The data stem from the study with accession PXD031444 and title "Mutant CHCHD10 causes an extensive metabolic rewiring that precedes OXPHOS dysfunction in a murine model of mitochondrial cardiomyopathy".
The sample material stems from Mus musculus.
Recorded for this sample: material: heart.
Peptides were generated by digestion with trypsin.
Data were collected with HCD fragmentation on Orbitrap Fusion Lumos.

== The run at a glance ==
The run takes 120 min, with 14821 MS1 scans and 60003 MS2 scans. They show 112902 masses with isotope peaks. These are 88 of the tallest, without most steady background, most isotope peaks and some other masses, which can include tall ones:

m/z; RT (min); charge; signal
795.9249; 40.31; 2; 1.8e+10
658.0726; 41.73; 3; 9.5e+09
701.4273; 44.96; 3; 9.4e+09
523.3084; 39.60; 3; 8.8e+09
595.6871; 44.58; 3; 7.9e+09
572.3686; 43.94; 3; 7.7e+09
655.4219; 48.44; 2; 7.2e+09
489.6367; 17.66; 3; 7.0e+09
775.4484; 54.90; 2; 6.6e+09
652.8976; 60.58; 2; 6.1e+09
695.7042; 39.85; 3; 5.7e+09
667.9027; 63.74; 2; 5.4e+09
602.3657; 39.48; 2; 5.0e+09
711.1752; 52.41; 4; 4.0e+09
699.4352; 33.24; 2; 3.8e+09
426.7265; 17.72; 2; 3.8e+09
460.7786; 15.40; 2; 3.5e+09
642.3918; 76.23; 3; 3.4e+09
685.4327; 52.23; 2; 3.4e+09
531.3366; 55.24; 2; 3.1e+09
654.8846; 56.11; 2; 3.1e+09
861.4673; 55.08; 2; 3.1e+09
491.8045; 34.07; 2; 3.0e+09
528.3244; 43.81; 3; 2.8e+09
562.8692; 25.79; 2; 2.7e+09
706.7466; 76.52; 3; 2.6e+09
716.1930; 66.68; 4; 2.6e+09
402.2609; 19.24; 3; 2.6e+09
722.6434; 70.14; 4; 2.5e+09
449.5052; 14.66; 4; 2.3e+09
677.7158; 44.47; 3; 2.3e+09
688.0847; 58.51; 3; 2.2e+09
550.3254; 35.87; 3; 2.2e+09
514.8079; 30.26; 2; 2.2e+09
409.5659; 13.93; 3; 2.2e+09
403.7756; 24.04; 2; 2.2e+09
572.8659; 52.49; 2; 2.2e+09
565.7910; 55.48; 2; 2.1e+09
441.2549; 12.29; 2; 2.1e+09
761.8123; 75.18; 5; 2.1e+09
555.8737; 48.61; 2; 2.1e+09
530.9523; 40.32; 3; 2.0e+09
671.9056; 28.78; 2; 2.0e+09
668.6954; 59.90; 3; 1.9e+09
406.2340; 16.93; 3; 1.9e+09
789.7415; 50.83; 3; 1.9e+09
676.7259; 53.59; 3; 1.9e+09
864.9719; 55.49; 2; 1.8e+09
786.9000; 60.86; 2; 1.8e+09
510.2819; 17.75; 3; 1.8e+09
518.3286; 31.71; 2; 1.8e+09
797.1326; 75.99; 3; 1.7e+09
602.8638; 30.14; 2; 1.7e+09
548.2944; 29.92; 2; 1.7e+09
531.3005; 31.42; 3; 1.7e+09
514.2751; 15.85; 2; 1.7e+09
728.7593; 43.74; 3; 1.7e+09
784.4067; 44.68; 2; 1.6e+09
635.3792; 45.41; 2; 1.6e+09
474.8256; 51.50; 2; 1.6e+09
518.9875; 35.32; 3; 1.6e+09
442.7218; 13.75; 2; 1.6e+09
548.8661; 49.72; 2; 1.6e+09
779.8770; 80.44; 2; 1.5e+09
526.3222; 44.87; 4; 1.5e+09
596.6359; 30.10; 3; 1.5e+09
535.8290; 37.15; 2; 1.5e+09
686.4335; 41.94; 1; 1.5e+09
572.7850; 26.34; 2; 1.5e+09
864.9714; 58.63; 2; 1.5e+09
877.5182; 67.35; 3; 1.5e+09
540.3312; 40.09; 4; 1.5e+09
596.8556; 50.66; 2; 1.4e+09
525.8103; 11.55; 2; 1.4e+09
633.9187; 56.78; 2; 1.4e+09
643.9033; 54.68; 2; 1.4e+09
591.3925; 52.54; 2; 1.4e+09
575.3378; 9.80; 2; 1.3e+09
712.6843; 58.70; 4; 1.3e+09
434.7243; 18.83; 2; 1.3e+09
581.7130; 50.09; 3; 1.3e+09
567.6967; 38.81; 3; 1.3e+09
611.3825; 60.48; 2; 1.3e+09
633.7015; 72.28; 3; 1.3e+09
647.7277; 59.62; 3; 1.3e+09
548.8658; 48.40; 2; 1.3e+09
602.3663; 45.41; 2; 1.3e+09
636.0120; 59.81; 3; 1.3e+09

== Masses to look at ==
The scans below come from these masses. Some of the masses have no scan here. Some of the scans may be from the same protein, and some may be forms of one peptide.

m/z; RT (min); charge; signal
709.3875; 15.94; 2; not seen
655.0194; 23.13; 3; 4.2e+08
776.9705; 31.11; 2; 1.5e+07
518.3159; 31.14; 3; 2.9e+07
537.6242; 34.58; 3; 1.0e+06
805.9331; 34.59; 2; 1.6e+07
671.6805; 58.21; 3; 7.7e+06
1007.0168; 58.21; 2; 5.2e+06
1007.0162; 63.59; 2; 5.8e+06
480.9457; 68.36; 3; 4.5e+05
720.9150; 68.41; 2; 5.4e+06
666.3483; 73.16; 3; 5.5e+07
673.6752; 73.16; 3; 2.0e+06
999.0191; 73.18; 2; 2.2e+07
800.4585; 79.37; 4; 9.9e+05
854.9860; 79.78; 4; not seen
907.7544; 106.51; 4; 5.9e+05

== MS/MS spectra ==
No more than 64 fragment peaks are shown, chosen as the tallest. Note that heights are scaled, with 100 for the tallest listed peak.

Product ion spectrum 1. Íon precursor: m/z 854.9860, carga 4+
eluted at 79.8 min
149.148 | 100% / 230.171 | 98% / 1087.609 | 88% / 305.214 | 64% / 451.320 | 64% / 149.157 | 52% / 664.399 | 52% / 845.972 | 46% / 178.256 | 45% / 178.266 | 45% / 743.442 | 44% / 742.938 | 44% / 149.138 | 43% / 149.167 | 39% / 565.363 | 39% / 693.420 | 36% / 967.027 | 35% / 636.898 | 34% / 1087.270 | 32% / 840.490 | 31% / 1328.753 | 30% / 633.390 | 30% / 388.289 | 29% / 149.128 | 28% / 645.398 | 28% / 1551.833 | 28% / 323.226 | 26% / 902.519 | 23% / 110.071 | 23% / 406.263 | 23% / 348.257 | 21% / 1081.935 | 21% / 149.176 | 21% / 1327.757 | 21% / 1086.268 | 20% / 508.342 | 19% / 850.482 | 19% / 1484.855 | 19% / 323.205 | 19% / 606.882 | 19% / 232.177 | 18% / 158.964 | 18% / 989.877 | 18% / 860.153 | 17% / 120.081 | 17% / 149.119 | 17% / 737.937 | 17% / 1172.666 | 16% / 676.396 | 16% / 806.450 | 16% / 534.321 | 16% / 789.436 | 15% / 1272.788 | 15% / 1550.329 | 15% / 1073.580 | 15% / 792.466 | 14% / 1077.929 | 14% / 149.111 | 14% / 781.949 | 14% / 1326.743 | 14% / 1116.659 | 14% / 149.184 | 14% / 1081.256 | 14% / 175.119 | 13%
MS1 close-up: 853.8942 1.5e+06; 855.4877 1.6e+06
Match: (+304.21)-TQVFK(+304.21)DFSELEPDK(+304.21)FQNK(+304.21) (99%)
From: Glycogen phosphorylase, liver form (Pygl, Q9ET01)
Fragment ions: 120.081 Imm-F, 305.214 tag ion, 406.263 b1, 451.320 y1, 534.321 b2, 565.363 y2, 606.882 b5²⁺, 633.390 b3, 636.898 y5²⁺, 664.399 b6²⁺, 676.396 y3-NH3, 693.420 y3, 737.937 b7²⁺, 742.938 y7²⁺, 743.442 y7²⁺ isotope, 840.490 y4, 845.972 b9²⁺, 850.482 precursor-H2O⁴⁺, 902.519 b10²⁺, 967.027 b11²⁺, 1272.788 y5, 1484.855 y7

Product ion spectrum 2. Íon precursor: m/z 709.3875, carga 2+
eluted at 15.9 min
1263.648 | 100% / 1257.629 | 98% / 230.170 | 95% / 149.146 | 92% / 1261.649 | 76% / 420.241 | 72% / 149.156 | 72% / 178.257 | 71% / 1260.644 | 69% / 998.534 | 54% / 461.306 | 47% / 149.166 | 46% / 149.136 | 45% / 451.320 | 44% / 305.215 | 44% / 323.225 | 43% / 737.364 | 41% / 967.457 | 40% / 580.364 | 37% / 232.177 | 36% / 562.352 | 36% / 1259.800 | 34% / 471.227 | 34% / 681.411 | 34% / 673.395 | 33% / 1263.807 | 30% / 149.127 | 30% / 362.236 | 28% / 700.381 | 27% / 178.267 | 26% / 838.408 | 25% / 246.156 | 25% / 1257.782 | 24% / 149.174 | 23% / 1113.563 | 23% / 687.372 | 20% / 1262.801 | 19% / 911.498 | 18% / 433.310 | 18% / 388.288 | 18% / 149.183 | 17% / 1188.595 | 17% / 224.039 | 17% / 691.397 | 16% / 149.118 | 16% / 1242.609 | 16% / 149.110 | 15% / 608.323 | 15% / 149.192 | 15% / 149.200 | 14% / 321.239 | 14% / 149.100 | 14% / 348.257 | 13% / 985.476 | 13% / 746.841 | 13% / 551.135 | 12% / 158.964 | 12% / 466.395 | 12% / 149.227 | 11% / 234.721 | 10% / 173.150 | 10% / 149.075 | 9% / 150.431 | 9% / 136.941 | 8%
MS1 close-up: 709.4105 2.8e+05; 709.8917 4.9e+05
Match: (+304.21)-DSTETEK(+304.21) (99%)
From: DENN domain-containing protein 4C (Dennd4c, A6H8H2)
Fragment ions: 305.215 tag ion, 420.241 b1, 433.310 y1-H2O, 451.320 y1, 562.352 y2-H2O, 580.364 y2, 608.323 b3, 681.411 y3, 700.381 precursor-H2O²⁺, 737.364 b4, 838.408 b5, 911.498 y5, 967.457 b6, 998.534 y6

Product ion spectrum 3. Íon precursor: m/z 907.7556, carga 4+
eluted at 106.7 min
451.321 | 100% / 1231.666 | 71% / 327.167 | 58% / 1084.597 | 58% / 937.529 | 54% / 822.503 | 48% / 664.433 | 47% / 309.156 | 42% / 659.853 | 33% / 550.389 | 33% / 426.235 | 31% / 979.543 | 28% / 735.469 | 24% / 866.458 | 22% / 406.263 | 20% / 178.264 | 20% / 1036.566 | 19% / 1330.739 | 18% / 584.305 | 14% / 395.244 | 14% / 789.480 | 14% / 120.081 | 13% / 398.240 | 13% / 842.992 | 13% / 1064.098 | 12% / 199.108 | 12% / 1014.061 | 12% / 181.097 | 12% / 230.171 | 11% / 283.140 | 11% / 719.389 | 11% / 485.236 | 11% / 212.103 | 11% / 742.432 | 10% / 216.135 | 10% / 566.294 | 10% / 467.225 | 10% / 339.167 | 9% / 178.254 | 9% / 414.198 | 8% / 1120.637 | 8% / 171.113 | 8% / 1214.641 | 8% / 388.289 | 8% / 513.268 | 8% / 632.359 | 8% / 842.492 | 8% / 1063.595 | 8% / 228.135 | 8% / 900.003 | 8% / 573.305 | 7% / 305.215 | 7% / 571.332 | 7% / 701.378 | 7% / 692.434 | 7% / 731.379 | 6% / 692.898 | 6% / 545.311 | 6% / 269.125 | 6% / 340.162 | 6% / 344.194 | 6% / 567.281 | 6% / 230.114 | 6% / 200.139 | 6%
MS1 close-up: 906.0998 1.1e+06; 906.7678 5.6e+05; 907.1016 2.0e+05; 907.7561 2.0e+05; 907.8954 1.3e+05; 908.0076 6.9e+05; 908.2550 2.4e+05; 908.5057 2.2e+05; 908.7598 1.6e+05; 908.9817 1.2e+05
Match: (+304.21)-TPESFLGPNAALVDLDSLVSRPGPTPPGSK(+304.21) (99%)
From: Epsin-1 (Epn1, Q80VP1)
Fragment ions: 120.081 Imm-F, 269.125 GPN internal, 283.140 PNA internal, 305.215 tag ion, 339.167 PPGS internal, 340.162 GPNA internal, 395.244 y5²⁺, 406.263 b1, 451.321 y1, 571.332 y9²⁺, 632.359 b3, 692.434 y4, 692.898 y11²⁺, 701.378 b4-H2O, 719.389 b4, 742.432 y12²⁺, 789.480 y5, 842.492 y14²⁺, 842.992 y14²⁺ isotope, 866.458 b5, 900.003 y15²⁺, 979.543 b6, 1014.061 y17²⁺, 1036.566 b7, 1063.595 y18²⁺, 1064.098 y18²⁺ isotope

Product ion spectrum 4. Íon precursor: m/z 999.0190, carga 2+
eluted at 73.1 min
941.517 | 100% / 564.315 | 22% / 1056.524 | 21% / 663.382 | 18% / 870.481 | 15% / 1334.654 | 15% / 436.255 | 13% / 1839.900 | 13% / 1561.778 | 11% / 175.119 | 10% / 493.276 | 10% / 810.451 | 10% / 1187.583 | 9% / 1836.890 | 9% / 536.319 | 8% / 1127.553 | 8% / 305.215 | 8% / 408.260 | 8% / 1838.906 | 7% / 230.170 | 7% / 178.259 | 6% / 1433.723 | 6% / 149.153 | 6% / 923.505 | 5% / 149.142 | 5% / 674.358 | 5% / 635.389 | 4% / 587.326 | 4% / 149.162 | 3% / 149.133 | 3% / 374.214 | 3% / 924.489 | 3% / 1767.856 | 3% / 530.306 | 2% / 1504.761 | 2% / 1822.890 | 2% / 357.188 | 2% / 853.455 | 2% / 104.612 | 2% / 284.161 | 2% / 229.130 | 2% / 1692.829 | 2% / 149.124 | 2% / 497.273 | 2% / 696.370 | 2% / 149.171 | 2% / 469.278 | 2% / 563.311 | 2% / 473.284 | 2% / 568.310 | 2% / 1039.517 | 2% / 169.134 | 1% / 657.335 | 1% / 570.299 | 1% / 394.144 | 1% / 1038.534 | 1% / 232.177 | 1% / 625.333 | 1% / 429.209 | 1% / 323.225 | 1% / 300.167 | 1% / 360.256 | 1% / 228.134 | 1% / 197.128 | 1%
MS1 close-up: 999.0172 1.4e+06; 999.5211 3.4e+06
Match: (+304.21)-MGAVFMDAPVSGGVGAAR (99%)
From: 3-hydroxyisobutyrate dehydrogenase, mitochondrial (Hibadh, Q99L13)
Fragment ions: 169.134 PV-CO internal, 175.119 y1, 197.128 PV internal, 228.134 GAV internal, 229.130 y2-NH3, 284.161 PVS internal, 300.167 y3-NH3, 305.215 tag ion, 357.188 y4-NH3, 374.214 y4, 394.144 FMD internal, 408.260 a1, 436.255 b1, 473.284 y5, 493.276 b2, 497.273 PVSGGV internal, 530.306 y6, 536.319 a3, 564.315 b3, 570.299 y7-NH3, 587.326 y7, 635.389 a4, 657.335 y8-NH3, 663.382 b4, 674.358 y8, 810.451 b5, 853.455 y10-NH3, 870.481 y10, 923.505 y11-H2O, 924.489 y11-NH3, 941.517 y11, 1038.534 y12-H2O, 1039.517 y12-NH3, 1056.524 b7, 1127.553 b8, 1187.583 y13, 1334.654 y14, 1433.723 y15, 1504.761 y16, 1561.778 y17

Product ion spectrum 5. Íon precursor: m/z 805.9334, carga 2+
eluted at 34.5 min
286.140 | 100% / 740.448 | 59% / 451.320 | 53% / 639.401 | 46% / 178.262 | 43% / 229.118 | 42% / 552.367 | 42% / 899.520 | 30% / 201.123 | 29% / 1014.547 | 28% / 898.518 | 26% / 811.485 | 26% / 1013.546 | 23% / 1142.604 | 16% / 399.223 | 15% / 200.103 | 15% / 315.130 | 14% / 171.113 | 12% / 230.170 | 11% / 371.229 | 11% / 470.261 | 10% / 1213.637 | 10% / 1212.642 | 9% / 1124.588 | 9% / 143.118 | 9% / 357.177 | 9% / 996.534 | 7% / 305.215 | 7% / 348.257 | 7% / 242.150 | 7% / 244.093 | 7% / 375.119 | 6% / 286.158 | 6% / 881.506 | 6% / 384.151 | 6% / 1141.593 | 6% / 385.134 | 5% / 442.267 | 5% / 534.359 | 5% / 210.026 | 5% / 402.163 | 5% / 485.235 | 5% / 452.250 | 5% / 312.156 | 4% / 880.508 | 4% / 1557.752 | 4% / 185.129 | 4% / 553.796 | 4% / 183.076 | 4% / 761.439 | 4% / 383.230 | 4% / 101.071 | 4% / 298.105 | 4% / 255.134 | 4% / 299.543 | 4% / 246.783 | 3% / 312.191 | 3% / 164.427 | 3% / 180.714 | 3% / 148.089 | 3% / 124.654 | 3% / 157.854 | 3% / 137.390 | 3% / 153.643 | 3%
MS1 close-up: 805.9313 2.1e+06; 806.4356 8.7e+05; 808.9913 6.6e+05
Match: DLGLAQDSATSTK(+304.21) (99%)
From: 3-hydroxyisobutyrate dehydrogenase, mitochondrial (Hibadh, Q99L13)
Fragment ions: 101.071 Imm-Q, 143.118 LG-CO internal, 171.113 LG internal, 185.129 LA internal, 200.103 AQ internal, 201.123 a2, 229.118 b2, 242.150 GLA internal, 244.093 QD internal, 286.140 b3, 305.215 tag ion, 315.130 AQD internal, 371.229 a4, 399.223 b4, 402.163 AQDS internal, 442.267 a5, 451.320 y1, 452.250 b5-H2O, 470.261 b5, 534.359 y2-H2O, 552.367 y2, 639.401 y3, 740.448 y4, 811.485 y5, 880.508 y6-H2O, 898.518 y6, 899.520 y6 isotope, 1013.546 y7, 1014.547 y7 isotope, 1141.593 y8, 1212.642 y9, 1213.637 y9 isotope

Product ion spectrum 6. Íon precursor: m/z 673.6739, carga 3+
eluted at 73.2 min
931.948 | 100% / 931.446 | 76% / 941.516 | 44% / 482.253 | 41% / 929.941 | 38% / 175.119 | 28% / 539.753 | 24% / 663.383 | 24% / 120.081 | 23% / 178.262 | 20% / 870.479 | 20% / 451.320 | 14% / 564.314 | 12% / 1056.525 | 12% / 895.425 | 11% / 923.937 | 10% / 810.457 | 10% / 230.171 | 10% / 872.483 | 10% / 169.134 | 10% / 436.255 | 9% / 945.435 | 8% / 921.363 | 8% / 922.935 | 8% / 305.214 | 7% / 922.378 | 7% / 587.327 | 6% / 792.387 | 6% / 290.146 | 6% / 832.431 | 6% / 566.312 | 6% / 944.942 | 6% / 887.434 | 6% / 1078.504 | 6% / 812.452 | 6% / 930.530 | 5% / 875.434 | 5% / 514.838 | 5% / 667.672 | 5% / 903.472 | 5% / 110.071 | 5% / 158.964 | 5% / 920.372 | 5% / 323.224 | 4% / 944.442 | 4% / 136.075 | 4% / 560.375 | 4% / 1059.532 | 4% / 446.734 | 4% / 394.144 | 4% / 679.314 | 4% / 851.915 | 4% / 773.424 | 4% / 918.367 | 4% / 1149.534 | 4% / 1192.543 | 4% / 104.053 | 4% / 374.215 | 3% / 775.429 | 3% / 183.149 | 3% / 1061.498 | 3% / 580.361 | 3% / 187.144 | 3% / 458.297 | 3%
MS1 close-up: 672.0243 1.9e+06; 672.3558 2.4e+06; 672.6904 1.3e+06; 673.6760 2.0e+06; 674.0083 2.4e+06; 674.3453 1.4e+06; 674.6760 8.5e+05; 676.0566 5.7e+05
Relative to scan 4, this peptide measures about 21.98 Da heavier. Recurring here: that scan's b3, b4, b5, y1, y4, y7, y10 and y11. Shifted by that mass: scan 4's b7 to 1078.504, b8 to 1149.534.
Match: (+304.21)-MGAVFMDAPVSGGVGAAR with a sodium ion in place of a proton (+21.982 Da); the site is not settled (90%)
From: 3-hydroxyisobutyrate dehydrogenase, mitochondrial (Hibadh, Q99L13)
Fragment ions: 104.053 Imm-M, 120.081 Imm-F, 175.119 y1, 305.214 tag ion, 374.215 y4, 436.255 b1, 564.314 b3, 587.327 y7, 663.383 b4, 667.672 precursor-H2O³⁺, 773.424 y9, 792.387 y17²⁺, 810.457 b5, 870.479 y10, 941.516 y11, 1061.498 y12-NH3, 1078.504 b7, 1149.534 b8, 1192.543 y13-NH3

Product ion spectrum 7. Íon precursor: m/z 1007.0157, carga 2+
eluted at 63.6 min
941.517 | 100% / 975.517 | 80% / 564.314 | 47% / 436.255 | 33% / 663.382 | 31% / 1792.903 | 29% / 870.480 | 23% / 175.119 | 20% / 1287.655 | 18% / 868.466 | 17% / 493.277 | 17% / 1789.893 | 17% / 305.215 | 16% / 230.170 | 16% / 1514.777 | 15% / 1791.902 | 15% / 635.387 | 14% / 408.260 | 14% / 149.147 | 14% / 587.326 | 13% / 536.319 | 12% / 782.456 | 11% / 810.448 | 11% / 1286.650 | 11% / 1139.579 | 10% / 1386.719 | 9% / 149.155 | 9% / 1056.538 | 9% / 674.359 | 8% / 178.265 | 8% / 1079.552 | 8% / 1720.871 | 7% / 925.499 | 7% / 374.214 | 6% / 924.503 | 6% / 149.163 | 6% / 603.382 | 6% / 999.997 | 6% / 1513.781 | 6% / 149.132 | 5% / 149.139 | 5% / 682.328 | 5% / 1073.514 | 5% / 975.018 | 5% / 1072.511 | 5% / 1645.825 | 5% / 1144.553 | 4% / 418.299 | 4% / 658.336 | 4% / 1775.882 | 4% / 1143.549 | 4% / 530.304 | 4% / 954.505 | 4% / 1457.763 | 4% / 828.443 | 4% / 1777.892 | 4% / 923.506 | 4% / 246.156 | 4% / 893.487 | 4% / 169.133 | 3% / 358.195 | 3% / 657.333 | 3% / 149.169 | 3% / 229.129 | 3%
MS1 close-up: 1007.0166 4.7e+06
Against scan 4, the neutral mass is about 15.99 Da heavier. The peaks in common include that scan's b5, y1, y4, y6, y7, y8, y10 and y11. Moved by the same mass: that scan's b7 to 1072.511, b8 to 1143.549.
Match: (+304.21)-MGAVFM(+15.99)DAPVSGGVGAAR (99%)
From: 3-hydroxyisobutyrate dehydrogenase, mitochondrial (Hibadh, Q99L13)
Fragment ions: 175.119 y1, 229.129 y2-NH3, 246.156 y2, 305.215 tag ion, 374.214 y4, 408.260 a1, 436.255 b1, 493.277 b2, 530.304 y6, 536.319 a3, 564.314 b3, 587.326 y7, 635.387 a4, 657.333 y8-NH3, 663.382 b4, 674.359 y8, 782.456 a5, 810.448 b5, 870.480 y10, 893.487 b6-CH4SO, 923.506 y11-H2O, 941.517 y11, 975.018 precursor-CH4SO²⁺, 1056.538 y12, 1072.511 b7, 1073.514 b7 isotope, 1079.552 b8-CH4SO, 1139.579 y13-CH4SO, 1143.549 b8, 1144.553 b8 isotope, 1286.650 y14-CH4SO, 1513.781 y17-CH4SO

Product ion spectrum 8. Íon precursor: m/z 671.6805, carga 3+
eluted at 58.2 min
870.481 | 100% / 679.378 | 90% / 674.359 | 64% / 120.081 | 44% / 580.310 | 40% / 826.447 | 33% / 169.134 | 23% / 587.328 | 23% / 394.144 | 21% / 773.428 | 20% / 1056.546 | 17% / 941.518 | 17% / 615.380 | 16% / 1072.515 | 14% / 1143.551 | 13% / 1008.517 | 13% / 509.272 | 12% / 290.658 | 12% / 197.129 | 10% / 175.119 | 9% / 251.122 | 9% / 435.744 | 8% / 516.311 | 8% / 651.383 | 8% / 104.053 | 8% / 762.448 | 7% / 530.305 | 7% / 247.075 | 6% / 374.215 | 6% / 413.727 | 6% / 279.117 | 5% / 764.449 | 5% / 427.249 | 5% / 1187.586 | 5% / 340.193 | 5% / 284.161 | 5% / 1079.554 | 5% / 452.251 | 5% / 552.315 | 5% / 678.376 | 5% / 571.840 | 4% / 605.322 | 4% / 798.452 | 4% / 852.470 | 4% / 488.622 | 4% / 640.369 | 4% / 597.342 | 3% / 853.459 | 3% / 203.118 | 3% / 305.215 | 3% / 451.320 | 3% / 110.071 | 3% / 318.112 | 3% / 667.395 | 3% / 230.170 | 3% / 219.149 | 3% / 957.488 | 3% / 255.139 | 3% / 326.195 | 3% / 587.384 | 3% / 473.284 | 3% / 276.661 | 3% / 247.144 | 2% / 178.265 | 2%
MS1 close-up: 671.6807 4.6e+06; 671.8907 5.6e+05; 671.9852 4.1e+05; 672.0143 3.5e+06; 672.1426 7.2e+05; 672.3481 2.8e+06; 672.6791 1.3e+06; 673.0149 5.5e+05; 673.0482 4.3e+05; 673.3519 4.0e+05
Same neutral mass as scan 7, in a different charge state, but 5 min earlier. A modification may sit on another residue here, which would move the fragments between the two sites. Shared peaks include scan 7's y1, y4, y6, y7, y8, y10, y11 and y12.
Match: (+304.21)-M(+15.99)GAVFMDAPVSGGVGAAR (99%)
From: 3-hydroxyisobutyrate dehydrogenase, mitochondrial (Hibadh, Q99L13)
Fragment ions: 104.053 Imm-M, 120.081 Imm-F, 169.134 PV-CO internal, 175.119 y1, 197.129 PV internal, 219.149 VF-CO internal, 247.075 MD internal, 247.144 VF internal, 251.122 FM-CO internal, 279.117 FM internal, 284.161 PVS internal, 305.215 tag ion, 318.112 MDA internal, 374.215 y4, 394.144 FMD internal, 435.744 y10²⁺, 452.251 b1, 473.284 y5, 509.272 b2, 516.311 b3-CH4SO, 530.305 y6, 552.315 a3, 580.310 b3, 587.328 y7, 615.380 b4-CH4SO, 651.383 a4, 674.359 y8, 679.378 b4, 762.448 b5-CH4SO, 773.428 y9, 798.452 a5, 826.447 b5, 852.470 y10-H2O, 853.459 y10-NH3, 870.481 y10, 941.518 y11, 957.488 b6, 1008.517 b7-CH4SO, 1056.546 y12, 1072.515 b7, 1079.554 b8-CH4SO, 1143.551 b8, 1187.586 y13

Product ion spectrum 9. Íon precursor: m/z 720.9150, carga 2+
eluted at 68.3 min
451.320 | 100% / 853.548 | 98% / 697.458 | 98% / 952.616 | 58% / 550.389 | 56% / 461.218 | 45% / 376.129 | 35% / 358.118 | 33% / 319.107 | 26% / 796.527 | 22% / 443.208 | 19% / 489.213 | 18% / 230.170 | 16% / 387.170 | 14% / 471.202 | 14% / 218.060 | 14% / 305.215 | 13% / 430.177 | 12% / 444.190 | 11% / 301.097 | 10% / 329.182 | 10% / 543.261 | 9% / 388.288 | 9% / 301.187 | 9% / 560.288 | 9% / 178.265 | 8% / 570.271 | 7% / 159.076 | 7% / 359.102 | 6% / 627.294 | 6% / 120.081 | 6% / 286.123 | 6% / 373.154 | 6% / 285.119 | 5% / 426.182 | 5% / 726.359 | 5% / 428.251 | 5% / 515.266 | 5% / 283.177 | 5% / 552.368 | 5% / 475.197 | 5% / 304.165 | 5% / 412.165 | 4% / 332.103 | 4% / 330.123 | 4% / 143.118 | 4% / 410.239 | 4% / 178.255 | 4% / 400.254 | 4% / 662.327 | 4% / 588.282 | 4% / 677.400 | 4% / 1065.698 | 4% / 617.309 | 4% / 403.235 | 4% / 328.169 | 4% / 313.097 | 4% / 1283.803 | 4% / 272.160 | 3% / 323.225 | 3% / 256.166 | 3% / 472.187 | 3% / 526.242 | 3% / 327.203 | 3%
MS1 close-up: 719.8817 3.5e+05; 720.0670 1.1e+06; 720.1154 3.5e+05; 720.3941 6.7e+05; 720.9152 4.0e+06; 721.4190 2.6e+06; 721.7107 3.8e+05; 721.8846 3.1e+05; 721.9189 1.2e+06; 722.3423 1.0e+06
Match: C(+57.02)GTGIVGVFVK(+304.21) (99%)
From: PDZ and LIM domain protein 1 (Pdlim1, O70400)
Fragment ions: 120.081 Imm-F, 159.076 GT internal, 218.060 b2, 256.166 VGV internal, 272.160 TGI internal, 301.097 b3-H2O, 304.165 GVF internal, 305.215 tag ion, 319.107 b3, 327.203 GIVG internal, 329.182 GTGI internal, 358.118 b4-H2O, 376.129 b4, 403.235 VGVF internal, 451.320 y1, 461.218 a5, 471.202 b5-H2O, 489.213 b5, 550.389 y2, 560.288 a6, 570.271 b6-H2O, 588.282 b6, 627.294 b7-H2O, 697.458 y3, 726.359 b8-H2O, 796.527 y4, 853.548 y5, 952.616 y6, 1065.698 y7

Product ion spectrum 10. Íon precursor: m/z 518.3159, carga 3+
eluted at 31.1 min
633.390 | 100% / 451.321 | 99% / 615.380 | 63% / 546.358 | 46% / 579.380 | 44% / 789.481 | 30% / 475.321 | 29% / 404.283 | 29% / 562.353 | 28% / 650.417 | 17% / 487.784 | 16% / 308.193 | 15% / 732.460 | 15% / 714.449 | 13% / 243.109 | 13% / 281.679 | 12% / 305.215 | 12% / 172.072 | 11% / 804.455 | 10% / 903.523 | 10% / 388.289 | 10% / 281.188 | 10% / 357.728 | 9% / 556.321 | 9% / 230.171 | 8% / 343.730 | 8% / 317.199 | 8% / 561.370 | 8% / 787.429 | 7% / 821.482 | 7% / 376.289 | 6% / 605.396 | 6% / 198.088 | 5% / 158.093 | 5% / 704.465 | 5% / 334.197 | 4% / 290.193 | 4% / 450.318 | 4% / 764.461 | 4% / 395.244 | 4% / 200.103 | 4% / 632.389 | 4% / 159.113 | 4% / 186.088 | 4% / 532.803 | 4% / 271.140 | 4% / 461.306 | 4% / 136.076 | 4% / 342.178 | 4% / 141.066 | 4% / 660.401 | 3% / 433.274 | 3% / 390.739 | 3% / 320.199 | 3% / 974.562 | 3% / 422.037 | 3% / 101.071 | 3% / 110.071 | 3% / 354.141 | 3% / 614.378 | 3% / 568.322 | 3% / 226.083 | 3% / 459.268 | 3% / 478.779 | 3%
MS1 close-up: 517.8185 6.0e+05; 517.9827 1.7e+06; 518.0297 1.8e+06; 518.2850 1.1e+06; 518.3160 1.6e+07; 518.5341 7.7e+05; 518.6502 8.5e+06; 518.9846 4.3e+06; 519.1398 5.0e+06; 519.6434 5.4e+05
Match: (+304.21)-VAASVGNAQK(+304.21) (99%)
From: PDZ and LIM domain protein 1 (Pdlim1, O70400)
Fragment ions: 101.071 Imm-Q, 158.093 NA-CO internal, 172.072 GN internal, 186.088 NA internal, 200.103 AQ internal, 243.109 GNA internal, 271.140 VGN internal, 281.679 y2-NH3²⁺, 290.193 y2²⁺, 305.215 tag ion, 317.199 y3-NH3²⁺, 342.178 VGNA internal, 376.289 a1, 404.283 b1, 451.321 y1, 475.321 b2, 546.358 b3, 561.370 y2-H2O, 562.353 y2-NH3, 579.380 y2, 605.396 a4, 615.380 b4-H2O, 633.390 b4, 650.417 y3, 704.465 a5, 714.449 b5-H2O, 732.460 b5, 764.461 y4, 789.481 b6, 804.455 y5-NH3, 821.482 y5, 903.523 b7, 974.562 b8

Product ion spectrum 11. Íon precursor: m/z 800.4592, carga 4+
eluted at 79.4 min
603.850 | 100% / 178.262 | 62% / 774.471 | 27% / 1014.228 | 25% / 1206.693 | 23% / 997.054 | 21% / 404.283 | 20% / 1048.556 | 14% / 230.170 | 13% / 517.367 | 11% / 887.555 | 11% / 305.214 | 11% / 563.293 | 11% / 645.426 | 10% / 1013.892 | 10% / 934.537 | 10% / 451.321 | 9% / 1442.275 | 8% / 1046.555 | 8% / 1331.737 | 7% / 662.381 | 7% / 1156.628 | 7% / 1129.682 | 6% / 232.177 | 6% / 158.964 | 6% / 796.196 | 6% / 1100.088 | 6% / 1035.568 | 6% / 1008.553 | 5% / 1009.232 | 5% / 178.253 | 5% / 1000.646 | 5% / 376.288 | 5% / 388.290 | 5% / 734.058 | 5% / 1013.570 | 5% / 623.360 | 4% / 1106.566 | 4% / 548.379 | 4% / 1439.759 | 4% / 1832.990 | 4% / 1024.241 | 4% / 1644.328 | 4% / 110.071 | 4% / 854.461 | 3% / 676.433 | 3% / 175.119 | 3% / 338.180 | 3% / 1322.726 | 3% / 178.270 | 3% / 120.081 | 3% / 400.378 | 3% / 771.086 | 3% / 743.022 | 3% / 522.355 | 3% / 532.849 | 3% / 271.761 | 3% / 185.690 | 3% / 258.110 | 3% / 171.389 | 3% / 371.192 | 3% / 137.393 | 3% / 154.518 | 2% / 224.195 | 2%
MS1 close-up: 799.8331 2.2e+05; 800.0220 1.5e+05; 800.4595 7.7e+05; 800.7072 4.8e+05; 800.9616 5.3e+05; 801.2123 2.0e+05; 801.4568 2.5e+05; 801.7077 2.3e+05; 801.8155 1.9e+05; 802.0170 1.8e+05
Match: (+304.21)-VLQEILESDGK(+304.21)GDPNK(+304.21)PSGFR (99%)
From: PDZ and LIM domain protein 1 (Pdlim1, O70400)
Fragment ions: 120.081 Imm-F, 175.119 y1, 258.110 QE internal, 305.214 tag ion, 371.192 LQE internal, 376.288 a1, 404.283 b1, 517.367 b2, 563.293 y5, 603.850 y8²⁺, 623.360 y12³⁺, 645.426 b3, 662.381 DGK(+304.21)G internal, 774.471 b4, 796.196 precursor-NH3⁴⁺, 887.555 b5, 934.537 y12²⁺, 997.054 b13²⁺, 1000.646 b6, 1035.568 y14²⁺, 1100.088 y15²⁺, 1129.682 b7, 1156.628 y16²⁺, 1206.693 y8, 1331.737 b9

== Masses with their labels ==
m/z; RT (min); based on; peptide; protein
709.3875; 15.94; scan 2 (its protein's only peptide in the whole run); (+304.21)-DSTETEK(+304.21); Dennd4c (rests on one peptide)
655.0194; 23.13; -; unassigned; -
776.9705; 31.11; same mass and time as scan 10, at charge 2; (+304.21)-VAASVGNAQK(+304.21); Pdlim1
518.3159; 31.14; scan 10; (+304.21)-VAASVGNAQK(+304.21); Pdlim1
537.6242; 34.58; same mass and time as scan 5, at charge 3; DLGLAQDSATSTK(+304.21); Hibadh
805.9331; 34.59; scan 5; DLGLAQDSATSTK(+304.21); Hibadh
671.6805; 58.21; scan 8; (+304.21)-M(+15.99)GAVFMDAPVSGGVGAAR; Hibadh
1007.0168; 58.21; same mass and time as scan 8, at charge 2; (+304.21)-M(+15.99)GAVFMDAPVSGGVGAAR; Hibadh
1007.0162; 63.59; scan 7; (+304.21)-MGAVFM(+15.99)DAPVSGGVGAAR; Hibadh
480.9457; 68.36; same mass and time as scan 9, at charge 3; C(+57.02)GTGIVGVFVK(+304.21); Pdlim1
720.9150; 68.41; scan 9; C(+57.02)GTGIVGVFVK(+304.21); Pdlim1
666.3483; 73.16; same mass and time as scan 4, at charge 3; (+304.21)-MGAVFMDAPVSGGVGAAR; Hibadh
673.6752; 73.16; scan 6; (+304.21)-MGAVFMDAPVSGGVGAAR + a sodium ion in place of a proton (+21.982 Da) (site open); Hibadh
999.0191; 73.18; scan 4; (+304.21)-MGAVFMDAPVSGGVGAAR; Hibadh
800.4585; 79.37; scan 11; (+304.21)-VLQEILESDGK(+304.21)GDPNK(+304.21)PSGFR; Pdlim1
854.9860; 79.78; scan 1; (+304.21)-TQVFK(+304.21)DFSELEPDK(+304.21)FQNK(+304.21); Pygl
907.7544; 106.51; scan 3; (+304.21)-TPESFLGPNAALVDLDSLVSRPGPTPPGSK(+304.21); Epn1

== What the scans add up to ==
- Scans 4, 5, 6, 7 and 8: 2 peptides of 3-hydroxyisobutyrate dehydrogenase, mitochondrial (Hibadh, Q99L13). These scans cover residues 149-166 and 284-296 of its 335 residues.
- Scans 9, 10 and 11: 3 peptides of PDZ and LIM domain protein 1 (Pdlim1, O70400). These scans cover residues 216-236, 245-254 and 261-271 of its 327 residues.